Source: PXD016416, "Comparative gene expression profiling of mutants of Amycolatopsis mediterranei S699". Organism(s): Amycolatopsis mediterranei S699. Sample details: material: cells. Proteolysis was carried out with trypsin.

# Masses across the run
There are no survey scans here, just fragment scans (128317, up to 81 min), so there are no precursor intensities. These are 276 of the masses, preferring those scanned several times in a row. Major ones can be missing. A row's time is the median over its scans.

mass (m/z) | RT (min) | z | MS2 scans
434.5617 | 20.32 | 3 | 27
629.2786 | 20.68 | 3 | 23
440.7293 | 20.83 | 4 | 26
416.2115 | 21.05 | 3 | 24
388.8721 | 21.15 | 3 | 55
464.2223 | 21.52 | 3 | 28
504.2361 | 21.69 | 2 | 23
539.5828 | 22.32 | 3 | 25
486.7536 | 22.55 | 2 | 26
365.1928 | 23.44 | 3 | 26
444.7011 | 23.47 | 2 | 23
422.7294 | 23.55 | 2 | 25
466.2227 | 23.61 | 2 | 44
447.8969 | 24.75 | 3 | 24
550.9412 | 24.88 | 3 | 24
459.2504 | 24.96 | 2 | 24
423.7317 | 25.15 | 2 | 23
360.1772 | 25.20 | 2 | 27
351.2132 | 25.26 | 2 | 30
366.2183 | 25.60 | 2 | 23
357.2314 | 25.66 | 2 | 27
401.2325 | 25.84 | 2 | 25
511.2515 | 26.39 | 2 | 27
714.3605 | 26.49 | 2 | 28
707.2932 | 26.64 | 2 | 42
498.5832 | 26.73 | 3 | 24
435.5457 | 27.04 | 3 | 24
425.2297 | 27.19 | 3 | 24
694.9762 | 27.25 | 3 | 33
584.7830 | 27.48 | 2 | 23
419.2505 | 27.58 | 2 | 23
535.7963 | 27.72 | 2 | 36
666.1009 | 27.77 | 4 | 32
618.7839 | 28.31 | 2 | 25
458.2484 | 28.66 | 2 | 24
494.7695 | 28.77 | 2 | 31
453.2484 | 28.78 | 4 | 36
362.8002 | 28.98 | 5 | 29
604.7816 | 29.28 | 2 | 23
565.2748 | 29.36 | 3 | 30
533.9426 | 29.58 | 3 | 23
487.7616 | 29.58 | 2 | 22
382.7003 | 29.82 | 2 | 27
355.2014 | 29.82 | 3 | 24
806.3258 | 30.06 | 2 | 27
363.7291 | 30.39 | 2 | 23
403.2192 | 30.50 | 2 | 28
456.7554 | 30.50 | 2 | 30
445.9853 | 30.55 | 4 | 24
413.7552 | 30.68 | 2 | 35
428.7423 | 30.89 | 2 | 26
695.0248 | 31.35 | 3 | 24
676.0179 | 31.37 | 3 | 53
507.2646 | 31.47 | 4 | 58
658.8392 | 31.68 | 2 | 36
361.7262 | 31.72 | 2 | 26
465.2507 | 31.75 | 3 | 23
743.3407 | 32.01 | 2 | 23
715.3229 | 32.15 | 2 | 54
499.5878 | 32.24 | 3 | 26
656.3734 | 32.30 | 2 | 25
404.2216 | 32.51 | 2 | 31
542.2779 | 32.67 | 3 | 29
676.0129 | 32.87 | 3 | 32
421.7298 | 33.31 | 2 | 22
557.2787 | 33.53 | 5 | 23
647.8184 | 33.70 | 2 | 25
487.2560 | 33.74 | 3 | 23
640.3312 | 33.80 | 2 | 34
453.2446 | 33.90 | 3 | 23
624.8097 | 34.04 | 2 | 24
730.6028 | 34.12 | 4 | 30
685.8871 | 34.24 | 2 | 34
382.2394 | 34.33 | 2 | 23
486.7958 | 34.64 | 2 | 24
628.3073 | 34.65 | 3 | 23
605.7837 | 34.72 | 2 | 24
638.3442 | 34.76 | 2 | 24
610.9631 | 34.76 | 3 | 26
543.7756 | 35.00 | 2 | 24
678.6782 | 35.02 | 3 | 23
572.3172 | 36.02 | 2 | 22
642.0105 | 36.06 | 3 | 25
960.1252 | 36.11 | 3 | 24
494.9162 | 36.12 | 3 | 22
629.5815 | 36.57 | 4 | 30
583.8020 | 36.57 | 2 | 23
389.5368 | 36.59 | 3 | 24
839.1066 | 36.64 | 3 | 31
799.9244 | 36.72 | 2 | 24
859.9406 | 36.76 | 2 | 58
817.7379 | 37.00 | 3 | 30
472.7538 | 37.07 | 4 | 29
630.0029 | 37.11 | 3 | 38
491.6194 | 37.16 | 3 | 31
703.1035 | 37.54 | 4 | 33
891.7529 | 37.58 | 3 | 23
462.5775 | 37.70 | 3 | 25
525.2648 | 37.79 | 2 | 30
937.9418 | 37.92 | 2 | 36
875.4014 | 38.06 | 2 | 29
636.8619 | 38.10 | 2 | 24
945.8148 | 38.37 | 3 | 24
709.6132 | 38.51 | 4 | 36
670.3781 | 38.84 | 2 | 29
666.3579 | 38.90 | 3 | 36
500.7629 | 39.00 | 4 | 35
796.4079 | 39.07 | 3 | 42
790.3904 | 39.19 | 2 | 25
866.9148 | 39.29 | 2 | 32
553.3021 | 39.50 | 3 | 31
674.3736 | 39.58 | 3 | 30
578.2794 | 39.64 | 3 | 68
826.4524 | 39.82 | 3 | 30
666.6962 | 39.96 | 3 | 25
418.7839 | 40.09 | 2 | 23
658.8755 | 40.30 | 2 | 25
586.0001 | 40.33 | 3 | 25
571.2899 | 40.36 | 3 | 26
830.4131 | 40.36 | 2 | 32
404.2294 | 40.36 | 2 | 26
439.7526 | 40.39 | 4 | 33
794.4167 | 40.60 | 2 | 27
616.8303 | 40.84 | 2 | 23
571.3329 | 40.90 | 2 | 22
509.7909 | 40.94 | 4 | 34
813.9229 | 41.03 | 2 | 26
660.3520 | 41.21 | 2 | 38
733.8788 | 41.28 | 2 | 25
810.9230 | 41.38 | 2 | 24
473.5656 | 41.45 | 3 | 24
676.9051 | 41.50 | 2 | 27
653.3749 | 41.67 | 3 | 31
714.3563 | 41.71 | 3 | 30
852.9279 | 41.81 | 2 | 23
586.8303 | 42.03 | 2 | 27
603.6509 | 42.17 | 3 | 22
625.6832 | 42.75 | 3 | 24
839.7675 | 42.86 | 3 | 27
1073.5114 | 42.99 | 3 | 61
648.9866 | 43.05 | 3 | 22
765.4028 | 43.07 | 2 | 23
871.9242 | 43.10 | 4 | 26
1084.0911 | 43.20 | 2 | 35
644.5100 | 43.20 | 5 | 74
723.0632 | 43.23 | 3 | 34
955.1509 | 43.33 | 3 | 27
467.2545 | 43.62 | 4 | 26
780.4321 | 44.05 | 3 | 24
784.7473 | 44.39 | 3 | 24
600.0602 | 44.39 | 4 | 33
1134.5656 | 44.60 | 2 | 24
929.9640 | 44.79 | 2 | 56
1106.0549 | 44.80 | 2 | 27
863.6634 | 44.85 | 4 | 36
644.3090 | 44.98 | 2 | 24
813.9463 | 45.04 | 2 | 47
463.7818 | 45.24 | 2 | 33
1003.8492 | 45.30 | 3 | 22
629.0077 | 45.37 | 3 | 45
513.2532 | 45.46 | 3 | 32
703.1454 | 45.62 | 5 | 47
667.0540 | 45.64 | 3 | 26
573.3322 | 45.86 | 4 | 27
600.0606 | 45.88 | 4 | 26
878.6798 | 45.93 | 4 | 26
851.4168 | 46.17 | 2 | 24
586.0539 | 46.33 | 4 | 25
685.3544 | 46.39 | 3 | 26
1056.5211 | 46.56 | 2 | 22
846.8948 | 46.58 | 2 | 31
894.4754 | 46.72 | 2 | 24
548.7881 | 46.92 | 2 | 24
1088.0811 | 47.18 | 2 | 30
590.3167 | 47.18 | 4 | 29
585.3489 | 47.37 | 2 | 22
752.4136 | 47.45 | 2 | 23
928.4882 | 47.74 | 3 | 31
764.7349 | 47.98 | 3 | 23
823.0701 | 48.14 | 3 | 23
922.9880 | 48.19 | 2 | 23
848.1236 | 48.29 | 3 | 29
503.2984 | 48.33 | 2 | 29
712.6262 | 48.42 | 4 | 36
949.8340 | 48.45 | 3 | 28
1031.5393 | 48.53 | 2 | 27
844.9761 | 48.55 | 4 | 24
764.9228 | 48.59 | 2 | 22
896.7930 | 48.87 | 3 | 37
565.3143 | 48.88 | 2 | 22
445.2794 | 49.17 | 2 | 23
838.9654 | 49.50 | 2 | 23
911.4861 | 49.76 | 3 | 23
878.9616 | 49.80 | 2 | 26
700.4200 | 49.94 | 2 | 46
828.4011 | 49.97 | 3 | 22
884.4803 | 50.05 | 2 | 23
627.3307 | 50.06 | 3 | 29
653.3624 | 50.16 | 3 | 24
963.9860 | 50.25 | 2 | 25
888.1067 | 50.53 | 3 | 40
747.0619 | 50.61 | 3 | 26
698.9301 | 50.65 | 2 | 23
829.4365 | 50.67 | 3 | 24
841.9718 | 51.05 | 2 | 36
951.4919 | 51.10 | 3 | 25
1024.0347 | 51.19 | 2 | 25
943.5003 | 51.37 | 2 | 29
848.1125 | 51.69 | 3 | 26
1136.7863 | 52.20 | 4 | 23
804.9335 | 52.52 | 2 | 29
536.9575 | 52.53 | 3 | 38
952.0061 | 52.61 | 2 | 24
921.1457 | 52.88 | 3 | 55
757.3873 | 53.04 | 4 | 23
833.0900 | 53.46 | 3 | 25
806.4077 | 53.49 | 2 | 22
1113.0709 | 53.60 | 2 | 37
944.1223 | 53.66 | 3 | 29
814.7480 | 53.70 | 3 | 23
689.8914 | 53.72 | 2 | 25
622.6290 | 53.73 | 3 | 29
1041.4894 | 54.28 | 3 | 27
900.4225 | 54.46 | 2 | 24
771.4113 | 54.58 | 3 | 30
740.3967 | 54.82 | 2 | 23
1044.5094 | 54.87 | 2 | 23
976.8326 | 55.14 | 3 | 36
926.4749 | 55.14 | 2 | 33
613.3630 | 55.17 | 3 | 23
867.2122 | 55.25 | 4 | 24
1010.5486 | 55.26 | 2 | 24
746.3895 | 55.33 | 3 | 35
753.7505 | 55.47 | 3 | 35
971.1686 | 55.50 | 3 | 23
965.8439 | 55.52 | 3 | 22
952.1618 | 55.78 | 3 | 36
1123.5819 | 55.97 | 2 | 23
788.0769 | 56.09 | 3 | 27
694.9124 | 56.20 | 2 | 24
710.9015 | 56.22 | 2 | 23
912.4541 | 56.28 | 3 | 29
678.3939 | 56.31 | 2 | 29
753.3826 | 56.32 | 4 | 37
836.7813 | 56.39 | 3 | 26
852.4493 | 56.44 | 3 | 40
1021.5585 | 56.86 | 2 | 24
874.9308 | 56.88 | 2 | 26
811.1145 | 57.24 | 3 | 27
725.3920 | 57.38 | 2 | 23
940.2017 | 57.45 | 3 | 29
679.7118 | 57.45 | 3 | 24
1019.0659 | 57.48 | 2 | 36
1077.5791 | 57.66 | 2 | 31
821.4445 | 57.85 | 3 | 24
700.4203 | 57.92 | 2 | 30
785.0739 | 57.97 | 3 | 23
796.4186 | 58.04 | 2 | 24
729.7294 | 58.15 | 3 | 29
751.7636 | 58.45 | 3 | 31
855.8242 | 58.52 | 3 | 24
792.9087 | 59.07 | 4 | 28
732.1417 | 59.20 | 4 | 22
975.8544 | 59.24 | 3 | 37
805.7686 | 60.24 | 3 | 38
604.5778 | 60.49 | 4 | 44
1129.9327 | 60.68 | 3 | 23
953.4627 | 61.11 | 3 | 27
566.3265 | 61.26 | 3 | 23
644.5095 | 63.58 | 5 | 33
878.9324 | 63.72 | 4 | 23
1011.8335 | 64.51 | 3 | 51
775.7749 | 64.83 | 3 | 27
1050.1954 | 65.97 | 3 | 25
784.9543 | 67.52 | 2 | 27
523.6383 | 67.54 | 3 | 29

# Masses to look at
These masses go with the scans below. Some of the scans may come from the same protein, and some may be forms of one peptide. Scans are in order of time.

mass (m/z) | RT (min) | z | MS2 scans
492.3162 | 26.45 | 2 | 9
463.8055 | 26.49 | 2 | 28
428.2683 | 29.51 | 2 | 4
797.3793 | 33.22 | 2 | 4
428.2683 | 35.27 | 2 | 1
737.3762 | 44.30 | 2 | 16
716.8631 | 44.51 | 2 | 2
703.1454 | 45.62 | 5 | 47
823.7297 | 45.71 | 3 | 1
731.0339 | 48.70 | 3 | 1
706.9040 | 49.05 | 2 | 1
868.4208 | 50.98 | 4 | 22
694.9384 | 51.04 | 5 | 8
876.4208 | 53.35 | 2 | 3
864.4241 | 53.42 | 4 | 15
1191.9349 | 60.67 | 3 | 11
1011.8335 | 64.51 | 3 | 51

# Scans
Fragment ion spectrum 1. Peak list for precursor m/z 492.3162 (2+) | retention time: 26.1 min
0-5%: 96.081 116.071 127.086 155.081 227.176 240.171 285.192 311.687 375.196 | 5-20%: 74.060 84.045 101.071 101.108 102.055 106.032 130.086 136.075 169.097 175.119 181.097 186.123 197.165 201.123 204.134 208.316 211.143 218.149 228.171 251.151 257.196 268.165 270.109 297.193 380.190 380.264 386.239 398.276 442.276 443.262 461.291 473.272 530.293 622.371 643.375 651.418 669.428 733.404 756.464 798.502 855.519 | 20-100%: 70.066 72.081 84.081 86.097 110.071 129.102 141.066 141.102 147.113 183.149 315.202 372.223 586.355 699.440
Putative IDs:
1. (cam)-KVIISAPAK, probable, 85%
2. something else, outside chance, 15%
Annotation:
ion	m/z
y1	147.113
y2	218.149
y3	315.202
y4	386.239
y5	473.272
y6	586.355
y7	699.440
y8	798.502
b1	186.123
b2	285.192
b3	398.276
b6	669.428
y1-H2O	129.102
y1-NH3	130.086
y2-NH3	201.123
y3-H2O	297.193
b2-NH3	268.165
b3-H2O	380.264
b6-H2O	651.418
a2	257.196
internal AP-CO	141.102
internal AP	169.097
internal II	227.176
imm. P	70.066
imm. V	72.081
imm. K-NH3	84.081
imm. L/I	86.097
imm. K	101.108

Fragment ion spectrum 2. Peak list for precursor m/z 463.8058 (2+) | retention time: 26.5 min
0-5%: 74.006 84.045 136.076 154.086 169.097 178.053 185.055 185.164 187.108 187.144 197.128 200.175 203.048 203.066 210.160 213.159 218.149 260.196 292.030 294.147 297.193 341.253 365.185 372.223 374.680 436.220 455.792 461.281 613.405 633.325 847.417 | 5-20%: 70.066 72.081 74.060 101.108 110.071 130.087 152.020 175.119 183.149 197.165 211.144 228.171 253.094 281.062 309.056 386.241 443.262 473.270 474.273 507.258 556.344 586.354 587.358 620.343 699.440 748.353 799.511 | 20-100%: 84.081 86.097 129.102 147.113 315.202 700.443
Relative to scan 1, this peptide measures about 57.02 Da lighter. Shared peaks include scan 1's y1, y2, y3, y4, y5, y6 and y7. Shifted by that mass: that scan's b2 to 228.171, b3 to 341.253.
Putative IDs:
1. KVIISAPAK, secure, 99%
Annotation:
ion	m/z
y1	147.113
y2	218.149
y3	315.202
y4	386.241
y5	473.270
y6	586.354
y7	699.440
b2	228.171
b3	341.253
y1-H2O	129.102
y1-NH3	130.087
y3-H2O	297.193
b2-H2O	210.160
b2-NH3	211.144
a1	101.108
a2	200.175
imm. P	70.066
imm. V	72.081
imm. K-NH3	84.081
imm. L/I	86.097

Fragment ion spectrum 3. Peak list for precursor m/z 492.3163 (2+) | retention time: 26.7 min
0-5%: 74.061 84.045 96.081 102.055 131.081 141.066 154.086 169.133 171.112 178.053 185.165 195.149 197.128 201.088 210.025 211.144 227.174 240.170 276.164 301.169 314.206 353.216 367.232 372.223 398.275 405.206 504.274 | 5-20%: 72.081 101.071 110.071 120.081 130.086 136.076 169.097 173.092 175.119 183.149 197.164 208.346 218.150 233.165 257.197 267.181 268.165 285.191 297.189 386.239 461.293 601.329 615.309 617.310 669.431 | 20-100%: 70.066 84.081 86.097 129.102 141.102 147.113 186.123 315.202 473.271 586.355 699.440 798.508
Same precursor as scan 1. Recurring here: scan 1's y1, y2, y3, y4, y5, y6, y7 and y8.
Putative IDs:
1. (cam)-KVIISAPAK, favoured, 80%
2. K(cam)VIISAPAK, outside chance, 10%
Positional isomers that this scan does not fully resolve.
Annotation (first sequence):
ion	m/z
y1	147.113
y2	218.150
y3	315.202
y4	386.239
y5	473.271
y6	586.355
y7	699.440
y8	798.508
b1	186.123
b2	285.191
b3	398.275
b6	669.431
y1-H2O	129.102
y1-NH3	130.086
b2-H2O	267.181
b2-NH3	268.165
a2	257.197
internal AP-CO	141.102
internal AP	169.097
internal II	227.174
internal IIS	314.206
imm. P	70.066
imm. V	72.081
imm. K-NH3	84.081
imm. L/I	86.097

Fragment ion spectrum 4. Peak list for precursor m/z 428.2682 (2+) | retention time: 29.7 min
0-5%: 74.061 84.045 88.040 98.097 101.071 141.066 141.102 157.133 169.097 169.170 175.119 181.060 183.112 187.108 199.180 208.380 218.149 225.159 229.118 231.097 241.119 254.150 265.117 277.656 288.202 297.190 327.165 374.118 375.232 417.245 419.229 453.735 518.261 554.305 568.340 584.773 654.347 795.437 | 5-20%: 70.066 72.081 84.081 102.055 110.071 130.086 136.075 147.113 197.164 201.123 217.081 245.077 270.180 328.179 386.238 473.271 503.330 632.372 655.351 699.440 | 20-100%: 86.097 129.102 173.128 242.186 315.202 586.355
Relative to scan 2, this peptide measures about 71.08 Da lighter. The peaks in common include that scan's y1, y2, y3, y4, y5, y6 and y7. Shifted by that mass: scan 2's b3 to 270.180 (b2 here).
Putative IDs:
1. (cam)-VIISAPAK, probable, 90%
Annotation:
ion	m/z
y1	147.113
y2	218.149
y3	315.202
y4	386.238
y5	473.271
y6	586.355
y7	699.440
b2	270.180
y1-NH3	130.086
y2-NH3	201.123
y3-H2O	297.190
y6-H2O	568.340
a1	129.102
a2	242.186
internal AP-CO	141.102
internal AP	169.097
internal SAPA	327.165
imm. P	70.066
imm. V	72.081
imm. K-NH3	84.081
imm. L/I	86.097

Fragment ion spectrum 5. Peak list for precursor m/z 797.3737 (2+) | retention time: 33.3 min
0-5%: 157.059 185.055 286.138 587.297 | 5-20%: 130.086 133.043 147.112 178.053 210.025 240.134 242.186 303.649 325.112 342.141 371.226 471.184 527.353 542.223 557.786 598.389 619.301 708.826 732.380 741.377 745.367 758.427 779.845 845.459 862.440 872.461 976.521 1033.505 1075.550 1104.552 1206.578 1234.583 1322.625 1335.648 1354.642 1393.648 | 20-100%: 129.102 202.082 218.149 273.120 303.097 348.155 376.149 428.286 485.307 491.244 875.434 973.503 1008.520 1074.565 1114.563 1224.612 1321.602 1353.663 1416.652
Putative IDs:
1. SNASC(cam)TTNC(cam)LGPLAK, secure, 99%
Annotation:
ion	m/z
y1	147.112
y2	218.149
y4	428.286
y5	485.307
y6	598.389
y7	758.427
y8	872.461
y9	973.503
y10	1074.565
y11	1234.583
y12	1321.602
b2	202.082
b3	273.120
y1-H2O	129.102
y1-NH3	130.086
b2-NH3	185.055
b4-H2O	342.141
imm. C(cam)	133.043

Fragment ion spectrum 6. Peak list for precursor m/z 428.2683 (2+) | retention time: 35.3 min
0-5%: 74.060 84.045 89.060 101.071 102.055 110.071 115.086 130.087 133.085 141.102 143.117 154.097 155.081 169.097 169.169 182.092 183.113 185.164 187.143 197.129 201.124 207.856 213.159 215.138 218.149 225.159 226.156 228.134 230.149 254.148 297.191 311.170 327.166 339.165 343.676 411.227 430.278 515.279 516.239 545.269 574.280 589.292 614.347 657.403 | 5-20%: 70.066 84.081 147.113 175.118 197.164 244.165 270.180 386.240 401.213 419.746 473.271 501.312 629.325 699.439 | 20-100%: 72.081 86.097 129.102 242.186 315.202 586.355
Same precursor as scan 4, but 6 min later. Shared peaks include scan 4's b2, y1, y2, y3, y4, y5, y6 and y7.
Putative IDs:
1. (cam)-VIISAPAK, probable, 90%
Annotation:
ion	m/z
y1	147.113
y2	218.149
y3	315.202
y4	386.240
y5	473.271
y6	586.355
y7	699.439
b2	270.180
y1-NH3	130.087
y2-NH3	201.124
y3-H2O	297.191
y5-H2O^2+	228.134
a1	129.102
a2	242.186
internal AP-CO	141.102
internal AP	169.097
internal SAPA	327.166
imm. P	70.066
imm. V	72.081
imm. K-NH3	84.081
imm. L/I	86.097

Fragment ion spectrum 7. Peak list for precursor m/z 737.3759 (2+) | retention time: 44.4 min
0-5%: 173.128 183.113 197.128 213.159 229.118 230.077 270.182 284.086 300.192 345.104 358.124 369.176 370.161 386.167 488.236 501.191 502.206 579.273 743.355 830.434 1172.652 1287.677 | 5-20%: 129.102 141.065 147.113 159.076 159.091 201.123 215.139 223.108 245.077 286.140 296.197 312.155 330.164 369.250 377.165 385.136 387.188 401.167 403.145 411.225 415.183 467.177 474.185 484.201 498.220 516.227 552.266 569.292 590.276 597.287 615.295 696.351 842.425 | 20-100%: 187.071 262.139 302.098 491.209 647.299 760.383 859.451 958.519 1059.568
Putative IDs:
1. GEDLTVVLGVNDDK, secure, 99%
Annotation:
ion	m/z
y1	147.113
y2	262.139
y3	377.165
y4	491.209
y5	590.276
y6	647.299
y7	760.383
y8	859.451
y9	958.519
y10	1059.568
y11	1172.652
y12	1287.677
b2	187.071
b3	302.098
b4	415.183
b5	516.227
b6	615.295
y1-H2O	129.102
y4-NH3	474.185
y7-NH3	743.355
y8-NH3	842.425
b3-H2O	284.086
b5-H2O	498.220
b6-H2O	597.287
b7-H2O	696.351
a2	159.076
a4	387.188
a5	488.236
internal TV-CO	173.128
internal TV-H2O	183.113
internal LT-H2O	197.128
internal TV	201.123
internal VL	213.159
internal LT	215.139
internal DL	229.118
internal ND	230.077
internal ED	245.077
internal VLG	270.182
internal TVV	300.192
internal DLT-H2O	312.155
internal DLT	330.164
internal NDD	345.104
internal VVLG	369.250
internal GVND	386.167

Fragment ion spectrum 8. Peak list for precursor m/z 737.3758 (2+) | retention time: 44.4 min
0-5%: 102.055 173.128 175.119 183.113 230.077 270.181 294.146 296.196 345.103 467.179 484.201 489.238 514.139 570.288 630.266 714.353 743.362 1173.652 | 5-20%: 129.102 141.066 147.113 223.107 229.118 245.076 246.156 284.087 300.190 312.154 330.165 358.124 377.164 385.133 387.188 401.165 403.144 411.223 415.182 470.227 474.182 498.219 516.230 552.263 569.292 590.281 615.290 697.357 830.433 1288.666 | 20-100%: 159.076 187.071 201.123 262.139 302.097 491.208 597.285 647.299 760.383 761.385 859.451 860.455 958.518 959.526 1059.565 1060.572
Same precursor as scan 7 and at about the same time. The peaks in common include scan 7's y3, y4, y5, y6, y7, y8, y9 and y10.
Putative IDs:
1. GEDLTVVLGVNDDK, secure, 99%
Annotation:
ion	m/z
y1	147.113
y2	262.139
y3	377.164
y4	491.208
y5	590.281
y6	647.299
y7	760.383
y8	859.451
y9	958.518
y10	1059.565
b2	187.071
b3	302.097
b4	415.182
b5	516.230
y1-H2O	129.102
y4-NH3	474.182
y6-NH3	630.266
y7-NH3	743.362
b3-H2O	284.087
b5-H2O	498.219
b6-H2O	597.285
a2	159.076
a4	387.188
internal TV-CO	173.128
internal TV-H2O	183.113
internal TV	201.123
internal DL	229.118
internal ND	230.077
internal ED	245.076
internal VLG	270.181
internal TVV	300.190
internal DLT-H2O	312.154
internal DLT	330.165
internal NDD	345.103
imm. E	102.055

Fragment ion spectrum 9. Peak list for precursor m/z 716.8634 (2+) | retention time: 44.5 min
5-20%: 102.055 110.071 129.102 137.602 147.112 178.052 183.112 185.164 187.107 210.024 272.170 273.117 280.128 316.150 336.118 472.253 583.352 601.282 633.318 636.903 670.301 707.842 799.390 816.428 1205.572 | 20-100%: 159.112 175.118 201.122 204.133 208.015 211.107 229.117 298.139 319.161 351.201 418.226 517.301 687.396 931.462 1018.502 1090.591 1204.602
Putative IDs:
1. EVSVSDEGIVVDGK, secure, 99%
Annotation:
ion	m/z
y1	147.112
y2	204.133
y3	319.161
y4	418.226
y5	517.301
y7	687.396
y9	931.462
y10	1018.502
y12	1204.602
b2	229.117
b3	316.150
y1-H2O	129.102
y2-NH3	187.107
b2-H2O	211.107
b3-H2O	298.139
a1	102.055
a2	201.122

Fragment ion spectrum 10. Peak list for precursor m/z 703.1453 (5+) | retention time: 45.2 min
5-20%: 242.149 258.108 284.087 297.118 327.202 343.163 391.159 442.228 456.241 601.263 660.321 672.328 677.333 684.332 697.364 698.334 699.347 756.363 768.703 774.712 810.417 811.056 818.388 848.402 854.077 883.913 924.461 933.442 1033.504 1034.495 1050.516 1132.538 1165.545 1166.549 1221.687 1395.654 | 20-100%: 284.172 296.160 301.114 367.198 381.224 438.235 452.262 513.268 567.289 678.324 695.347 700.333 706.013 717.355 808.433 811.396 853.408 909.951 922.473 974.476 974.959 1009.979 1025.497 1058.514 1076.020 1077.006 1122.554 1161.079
Putative IDs:
1. VLNDAFGIEQGLMTTVH(cam)AYTQDQNLQDAPHK, outside chance, 15%
2. VLNDAFGIE(cam)QGLMTTVHAYTQDQNLQDAPHK, outside chance, 10%
3. VLNDAFGIEQGLM(cam)TTVHAYTQDQNLQDAPHK, outside chance, 5%
4. something else, favoured, 70%
Positional isomers that this scan does not fully resolve.
Annotation (first sequence):
ion	m/z
y2	284.172
y3	381.224
y4	452.262
y5	567.289
y6	695.347
y7	808.433
y8	922.473
b3	327.202
b4	442.228
b5	513.268
b7	717.355
y6-H2O	677.333
y6-NH3	678.324
y9-NH3	1033.504
b7-H2O	699.347
b7-NH3	700.333
internal NDA	301.114
internal LND	343.163
internal DAFG	391.159

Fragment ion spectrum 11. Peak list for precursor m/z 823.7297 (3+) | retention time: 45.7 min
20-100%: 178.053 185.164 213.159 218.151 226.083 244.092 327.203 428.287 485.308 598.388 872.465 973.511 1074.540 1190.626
Relative to scan 5, this peptide measures about 875.43 Da heavier. Shared peaks include that scan's y2, y4, y5, y6, y8 and y9.
Putative IDs:
1. YDGSQVIISNASC(cam)TTNC(cam)LGPLAK, probable, 90%
Annotation:
ion	m/z
y2	218.151
y4	428.287
y5	485.308
y6	598.388
y8	872.465
y9	973.511
internal VI-CO	185.164
internal VI	213.159

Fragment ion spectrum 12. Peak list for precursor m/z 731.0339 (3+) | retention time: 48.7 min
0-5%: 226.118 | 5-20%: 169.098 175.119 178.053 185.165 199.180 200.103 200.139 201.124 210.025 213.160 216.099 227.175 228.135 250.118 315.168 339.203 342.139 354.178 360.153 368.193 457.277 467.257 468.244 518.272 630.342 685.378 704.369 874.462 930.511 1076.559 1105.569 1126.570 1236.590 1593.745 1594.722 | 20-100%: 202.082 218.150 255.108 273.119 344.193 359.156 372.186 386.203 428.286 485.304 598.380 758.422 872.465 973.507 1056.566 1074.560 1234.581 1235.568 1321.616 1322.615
Against scan 11, this peptide measures about 278.09 Da lighter. Recurring here: scan 11's y2, y4, y5, y8 and y9.
Putative IDs:
1. GSQVIISNASC(cam)TTNC(cam)LGPLAK, secure, 99%
Annotation:
ion	m/z
y2	218.150
y4	428.286
y5	485.304
y7	758.422
y8	872.465
y9	973.507
y10	1074.560
y11	1234.581
y12	1321.616
y15	1593.745
b3	273.119
b4	372.186
b7	685.378
y2-H2O	200.139
y2-NH3	201.124
b3-H2O	255.108
b4-H2O	354.178
b5-H2O	467.257
b5-NH3	468.244
a4	344.193
internal VI-CO	185.165
internal II-CO	199.180
internal SN	202.082
internal VI	213.160
internal SQ	216.099
internal II	227.175
internal QV	228.135
internal SQV	315.168
internal GPLA	339.203
internal SNAS	360.153
internal ISNA	386.203
y12 iso1	1322.615

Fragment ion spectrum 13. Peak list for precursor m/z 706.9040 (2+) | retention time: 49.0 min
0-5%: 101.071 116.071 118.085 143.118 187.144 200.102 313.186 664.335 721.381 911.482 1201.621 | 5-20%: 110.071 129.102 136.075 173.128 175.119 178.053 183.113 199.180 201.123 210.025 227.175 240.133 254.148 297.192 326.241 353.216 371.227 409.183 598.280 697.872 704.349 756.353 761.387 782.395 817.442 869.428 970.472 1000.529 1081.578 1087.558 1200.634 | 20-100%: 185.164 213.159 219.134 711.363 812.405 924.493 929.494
Putative IDs:
1. VIISAPAKGEDLTV, secure, 99%
Annotation:
ion	m/z
y1	118.085
y2	219.134
y9	929.494
y10	1000.529
y11	1087.558
y12	1200.634
b2	213.159
b3	326.241
b11	1081.578
y2-H2O	201.123
y9-H2O	911.482
a2	185.164
internal II-CO	199.180
internal II	227.175
internal APA	240.133
internal PAK	297.192
internal PAKGED	598.280

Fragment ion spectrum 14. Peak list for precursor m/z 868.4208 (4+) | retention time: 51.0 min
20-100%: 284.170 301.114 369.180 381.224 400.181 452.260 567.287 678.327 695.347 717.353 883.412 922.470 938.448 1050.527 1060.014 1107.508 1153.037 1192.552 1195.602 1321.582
Putative IDs:
1. VLNDAFGIEQGLM(ox)TTVHAYTQDQNLQDAPHK, probable, 90%
Annotation:
ion	m/z
y2	284.170
y3	381.224
y4	452.260
y5	567.287
y6	695.347
y8	922.470
y9	1050.527
y15^2+	883.412
y19^2+	1107.508
y21^2+	1192.552
b7	717.353
y6-NH3	678.327
internal NDA	301.114

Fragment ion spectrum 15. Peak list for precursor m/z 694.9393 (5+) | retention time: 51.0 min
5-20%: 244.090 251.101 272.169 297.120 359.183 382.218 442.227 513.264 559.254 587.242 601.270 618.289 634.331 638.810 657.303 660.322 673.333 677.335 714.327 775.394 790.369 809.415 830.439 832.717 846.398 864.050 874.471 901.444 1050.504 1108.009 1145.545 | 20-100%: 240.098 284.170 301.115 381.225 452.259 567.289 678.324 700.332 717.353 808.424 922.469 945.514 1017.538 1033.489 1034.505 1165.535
The same neutral mass as scan 14, at another charge and at about the same time. Recurring here: scan 14's b7, y2, y3, y4, y5 and y8.
Putative IDs:
1. VLNDAFGIEQGLM(ox)TTVHAYTQDQNLQDAPHK, probable, 90%
Annotation:
ion	m/z
y2	284.170
y3	381.225
y4	452.259
y5	567.289
y7	808.424
y8	922.469
b4	442.227
b5	513.264
b7	717.353
b8	830.439
y6-H2O	677.335
b7-NH3	700.332
internal QD	244.090
internal NDA	301.115

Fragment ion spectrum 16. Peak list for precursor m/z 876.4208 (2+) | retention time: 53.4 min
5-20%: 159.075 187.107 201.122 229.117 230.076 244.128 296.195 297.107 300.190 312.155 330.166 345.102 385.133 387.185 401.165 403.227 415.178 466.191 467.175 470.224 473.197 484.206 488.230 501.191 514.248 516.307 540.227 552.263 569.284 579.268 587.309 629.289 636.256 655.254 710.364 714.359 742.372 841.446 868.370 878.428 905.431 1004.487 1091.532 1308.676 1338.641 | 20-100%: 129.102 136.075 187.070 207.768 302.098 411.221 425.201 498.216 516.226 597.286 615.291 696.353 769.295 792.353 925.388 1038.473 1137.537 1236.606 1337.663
Against scan 7, this peptide measures about 278.09 Da heavier. The peaks in common include that scan's b2, b3, b4, b5 and b6. Moved by the same mass: that scan's y1 to 425.201 (y3 here), y2 to 540.227 (y4 here), y3 to 655.254 (y5 here), y4 to 769.295 (y6 here), y5 to 868.370 (y7 here).
Putative IDs:
1. GEDLTVVLGVNDDKYD, secure, 99%
Annotation:
ion	m/z
y2	297.107
y3	425.201
y4	540.227
y5	655.254
y6	769.295
y7	868.370
y8	925.388
y9	1038.473
y10	1137.537
y11	1236.606
y12	1337.663
b2	187.070
b3	302.098
b4	415.178
b5	516.226
b6	615.291
b7	714.359
b5-H2O	498.216
b6-H2O	597.286
b7-H2O	696.353
a2	159.075
a4	387.185
a5	488.230
internal TV	201.122
internal DL	229.117
internal ND	230.076
internal DK	244.128
internal TVV	300.190
internal DLT-H2O	312.155
internal DLT	330.166
internal NDD	345.102
internal NDDK	473.197
imm. Y	136.075

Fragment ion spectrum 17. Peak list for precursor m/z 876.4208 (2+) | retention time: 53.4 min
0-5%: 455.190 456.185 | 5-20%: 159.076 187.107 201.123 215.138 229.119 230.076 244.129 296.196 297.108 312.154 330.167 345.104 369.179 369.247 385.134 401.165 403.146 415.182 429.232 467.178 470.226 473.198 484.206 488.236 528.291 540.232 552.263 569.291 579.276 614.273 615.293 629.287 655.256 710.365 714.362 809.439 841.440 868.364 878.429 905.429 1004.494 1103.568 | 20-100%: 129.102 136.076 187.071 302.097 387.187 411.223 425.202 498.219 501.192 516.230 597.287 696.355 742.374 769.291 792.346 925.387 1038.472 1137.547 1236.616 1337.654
Same precursor as scan 16 and at about the same time. Recurring here: scan 16's y5, y6, y7, y8, y9, y10, y11 and y12.
Putative IDs:
1. GEDLTVVLGVNDDKYD, secure, 99%
Annotation:
ion	m/z
y2	297.108
y3	425.202
y4	540.232
y5	655.256
y6	769.291
y7	868.364
y8	925.387
y9	1038.472
y10	1137.547
y11	1236.616
y12	1337.654
b2	187.071
b3	302.097
b4	415.182
b5	516.230
b6	615.293
b7	714.362
b5-H2O	498.219
b6-H2O	597.287
b7-H2O	696.355
b8-H2O	809.439
a2	159.076
a4	387.187
a5	488.236
internal TV	201.123
internal LT	215.138
internal DL	229.119
internal ND	230.076
internal DK	244.129
internal DLT-H2O	312.154
internal DLT	330.167
internal NDD	345.104
internal VVLG	369.247
internal DLTV	429.232
internal NDDK	473.198
imm. Y	136.076

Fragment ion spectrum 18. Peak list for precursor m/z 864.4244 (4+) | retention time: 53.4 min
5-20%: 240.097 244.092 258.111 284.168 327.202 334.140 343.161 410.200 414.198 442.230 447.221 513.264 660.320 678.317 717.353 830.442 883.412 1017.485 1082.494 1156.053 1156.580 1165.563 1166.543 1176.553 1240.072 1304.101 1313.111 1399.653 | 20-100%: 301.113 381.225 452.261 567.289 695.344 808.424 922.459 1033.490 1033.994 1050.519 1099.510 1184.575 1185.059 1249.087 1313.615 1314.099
Against scan 14, this peptide measures about 15.99 Da lighter. Shared peaks include that scan's y2, y3, y4, y5, y6, y8, y9 and y15^2+. Shifted by that mass, divided by the ion's charge: that scan's y19^2+ to 1099.510, y21^2+ to 1184.575.
Putative IDs:
1. VLNDAFGIEQGLMTTVHAYTQDQNLQDAPHK, secure, 99%
Annotation:
ion	m/z
y2	284.168
y3	381.225
y4	452.261
y5	567.289
y6	695.344
y7	808.424
y8	922.459
y9	1050.519
y10	1165.563
y15^2+	883.412
y18^2+	1033.994
y19^2+	1099.510
y20^2+	1156.053
y21^2+	1184.575
y23^2+	1313.111
b3	327.202
b4	442.230
b5	513.264
b7	717.353
b8	830.442
y6-NH3	678.317
y9-NH3	1033.490
y22-NH3^2+	1240.072
y23-H2O^2+	1304.101
internal QD	244.092
internal NDA	301.113
internal DAF	334.140
internal LND	343.161
internal LNDA	414.198
internal FGIE	447.221
y23^2+ iso1	1313.615

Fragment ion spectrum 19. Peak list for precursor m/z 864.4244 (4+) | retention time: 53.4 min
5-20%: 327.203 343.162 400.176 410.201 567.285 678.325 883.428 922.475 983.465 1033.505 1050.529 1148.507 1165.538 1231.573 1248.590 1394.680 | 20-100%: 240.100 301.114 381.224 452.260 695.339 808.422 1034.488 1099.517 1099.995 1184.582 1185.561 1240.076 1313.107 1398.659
The same precursor as scan 18 and at about the same time. Recurring here: scan 18's y7, y8, y9, y10, y15^2+, y19^2+, y21^2+ and y23^2+.
Putative IDs:
1. VLNDAFGIEQGLMTTVHAYTQDQNLQDAPHK, secure, 99%
Annotation:
ion	m/z
y3	381.224
y4	452.260
y5	567.285
y6	695.339
y7	808.422
y8	922.475
y9	1050.529
y10	1165.538
y12	1394.680
y15^2+	883.428
y17^2+	983.465
y19^2+	1099.517
y21^2+	1184.582
y22^2+	1248.590
y23^2+	1313.107
b3	327.203
y6-NH3	678.325
y9-NH3	1033.505
y22-NH3^2+	1240.076
internal NDA	301.114
internal LND	343.162

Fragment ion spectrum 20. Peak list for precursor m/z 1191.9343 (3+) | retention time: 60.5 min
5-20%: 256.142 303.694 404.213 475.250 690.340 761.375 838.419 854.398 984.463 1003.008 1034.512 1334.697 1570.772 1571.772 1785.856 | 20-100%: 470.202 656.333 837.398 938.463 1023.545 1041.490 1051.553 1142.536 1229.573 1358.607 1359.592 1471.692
Putative IDs:
1. ALAERDPANLPWGELGVDVVLESTGFFTNADAAK, probable, 90%
Annotation:
ion	m/z
y4	404.213
y5	475.250
y7	690.340
y8	837.398
y9	984.463
y10	1041.490
y11	1142.536
y12	1229.573
y13	1358.607
y14	1471.692
y15	1570.772
b6	656.333
b9	938.463
b10	1051.553
b12	1334.697
b10-NH3	1034.512
a10	1023.545
internal PWGE	470.202
y15 iso1	1571.772

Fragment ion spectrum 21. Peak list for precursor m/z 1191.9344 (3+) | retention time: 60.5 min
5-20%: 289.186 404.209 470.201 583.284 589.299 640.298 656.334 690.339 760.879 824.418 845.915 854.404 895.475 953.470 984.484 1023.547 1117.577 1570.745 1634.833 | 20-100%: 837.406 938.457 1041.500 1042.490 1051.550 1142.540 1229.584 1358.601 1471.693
The same precursor as scan 20 and at about the same time. The peaks in common include scan 20's y8, y9, y10, y11, y12, y13, y14 and y15.
Putative IDs:
1. ALAERDPANLPWGELGVDVVLESTGFFTNADAAK, secure, 99%
Annotation:
ion	m/z
y3	289.186
y4	404.209
y6	589.299
y7	690.339
y8	837.406
y9	984.484
y10	1041.500
y11	1142.540
y12	1229.584
y13	1358.601
y14	1471.693
y15	1570.745
b6	656.334
b8	824.418
b9	938.457
b10	1051.550
b14^2+	760.879
b16^2+	845.915
b17^2+	895.475
internal PWGE	470.201
internal PWGEL	583.284

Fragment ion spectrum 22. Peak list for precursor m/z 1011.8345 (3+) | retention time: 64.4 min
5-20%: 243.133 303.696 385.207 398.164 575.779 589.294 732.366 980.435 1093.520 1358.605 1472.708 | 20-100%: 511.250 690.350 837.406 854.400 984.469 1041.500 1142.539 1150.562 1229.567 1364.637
Compared with scan 20, the neutral mass is about 540.30 Da lighter. The peaks in common include that scan's y7, y8, y9, y10, y11, y12 and y13. Moved by the same mass: that scan's b9 to 398.164 (b4 here), b10 to 511.250 (b5 here).
Putative IDs:
1. DPANLPWGELGVDVVLESTGFFTNADAAK, secure, 99%
Annotation:
ion	m/z
y6	589.294
y7	690.350
y8	837.406
y9	984.469
y10	1041.500
y11	1142.539
y12	1229.567
y13	1358.605
b4	398.164
b5	511.250
b9	980.435
b10	1093.520
b11	1150.562
b13	1364.637
internal EL	243.133
internal LGVD	385.207

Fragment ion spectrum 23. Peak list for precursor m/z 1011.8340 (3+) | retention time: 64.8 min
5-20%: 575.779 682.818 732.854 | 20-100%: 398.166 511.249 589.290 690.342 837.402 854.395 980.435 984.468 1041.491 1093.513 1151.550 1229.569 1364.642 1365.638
Same precursor as scan 22 and at about the same time. Shared peaks include that scan's b10, b13, y6, y7, y8, y9, y10 and y12.
Putative IDs:
1. DPANLPWGELGVDVVLESTGFFTNADAAK, probable, 90%
Annotation:
ion	m/z
y6	589.290
y7	690.342
y8	837.402
y9	984.468
y10	1041.491
y12	1229.569
b4	398.166
b5	511.249
b9	980.435
b10	1093.513
b13	1364.642
b13 iso1	1365.638

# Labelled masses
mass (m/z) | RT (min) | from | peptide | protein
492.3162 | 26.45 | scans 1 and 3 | (cam)-KVIISAPAK | Glyceraldehyde-3-phosphate dehydrogenase (A0A9R0NVE4)
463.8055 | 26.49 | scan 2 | KVIISAPAK | Glyceraldehyde-3-phosphate dehydrogenase (A0A9R0NVE4)
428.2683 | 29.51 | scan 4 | (cam)-VIISAPAK | Glyceraldehyde-3-phosphate dehydrogenase (A0A9R0NVE4)
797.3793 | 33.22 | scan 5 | SNASC(cam)TTNC(cam)LGPLAK | Glyceraldehyde-3-phosphate dehydrogenase (A0A9R0NVE4)
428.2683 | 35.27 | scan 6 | (cam)-VIISAPAK | Glyceraldehyde-3-phosphate dehydrogenase (A0A9R0NVE4)
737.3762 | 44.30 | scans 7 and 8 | GEDLTVVLGVNDDK | Glyceraldehyde-3-phosphate dehydrogenase (A0A9R0NVE4)
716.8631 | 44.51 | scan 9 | EVSVSDEGIVVDGK | Glyceraldehyde-3-phosphate dehydrogenase (A0A9R0NVE4)
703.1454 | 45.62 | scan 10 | VLNDAFGIEQGLMTTVH(cam)AYTQDQNLQDAPHK (only a guess) | Glyceraldehyde-3-phosphate dehydrogenase (A0A9R0NVE4), if the peptide is right
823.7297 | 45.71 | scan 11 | YDGSQVIISNASC(cam)TTNC(cam)LGPLAK | Glyceraldehyde-3-phosphate dehydrogenase (A0A9R0NVE4)
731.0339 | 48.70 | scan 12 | GSQVIISNASC(cam)TTNC(cam)LGPLAK | Glyceraldehyde-3-phosphate dehydrogenase (A0A9R0NVE4)
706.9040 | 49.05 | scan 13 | VIISAPAKGEDLTV | Glyceraldehyde-3-phosphate dehydrogenase (A0A9R0NVE4)
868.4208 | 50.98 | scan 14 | VLNDAFGIEQGLM(ox)TTVHAYTQDQNLQDAPHK | Glyceraldehyde-3-phosphate dehydrogenase (A0A9R0NVE4)
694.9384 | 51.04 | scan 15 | VLNDAFGIEQGLM(ox)TTVHAYTQDQNLQDAPHK | Glyceraldehyde-3-phosphate dehydrogenase (A0A9R0NVE4)
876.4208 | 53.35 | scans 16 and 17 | GEDLTVVLGVNDDKYD | Glyceraldehyde-3-phosphate dehydrogenase (A0A9R0NVE4)
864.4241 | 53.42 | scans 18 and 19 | VLNDAFGIEQGLMTTVHAYTQDQNLQDAPHK | Glyceraldehyde-3-phosphate dehydrogenase (A0A9R0NVE4)
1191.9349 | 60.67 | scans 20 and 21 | ALAERDPANLPWGELGVDVVLESTGFFTNADAAK | Glyceraldehyde-3-phosphate dehydrogenase (A0A9R0NVE4)
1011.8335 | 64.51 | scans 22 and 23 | DPANLPWGELGVDVVLESTGFFTNADAAK | Glyceraldehyde-3-phosphate dehydrogenase (A0A9R0NVE4)

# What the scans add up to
- Scans 1, 2, 3, 4, 5, 6, 7, 8, 9, 11, 12, 13, 14, 15, 16, 17, 18, 19, 20, 21, 22 and 23: 12 peptides of Glyceraldehyde-3-phosphate dehydrogenase (RAM_14220, A0A9R0NVE4). These scans cover residues 58-71, 75-108 and 117-193 of its 334 residues. Scan 10 may belong here too.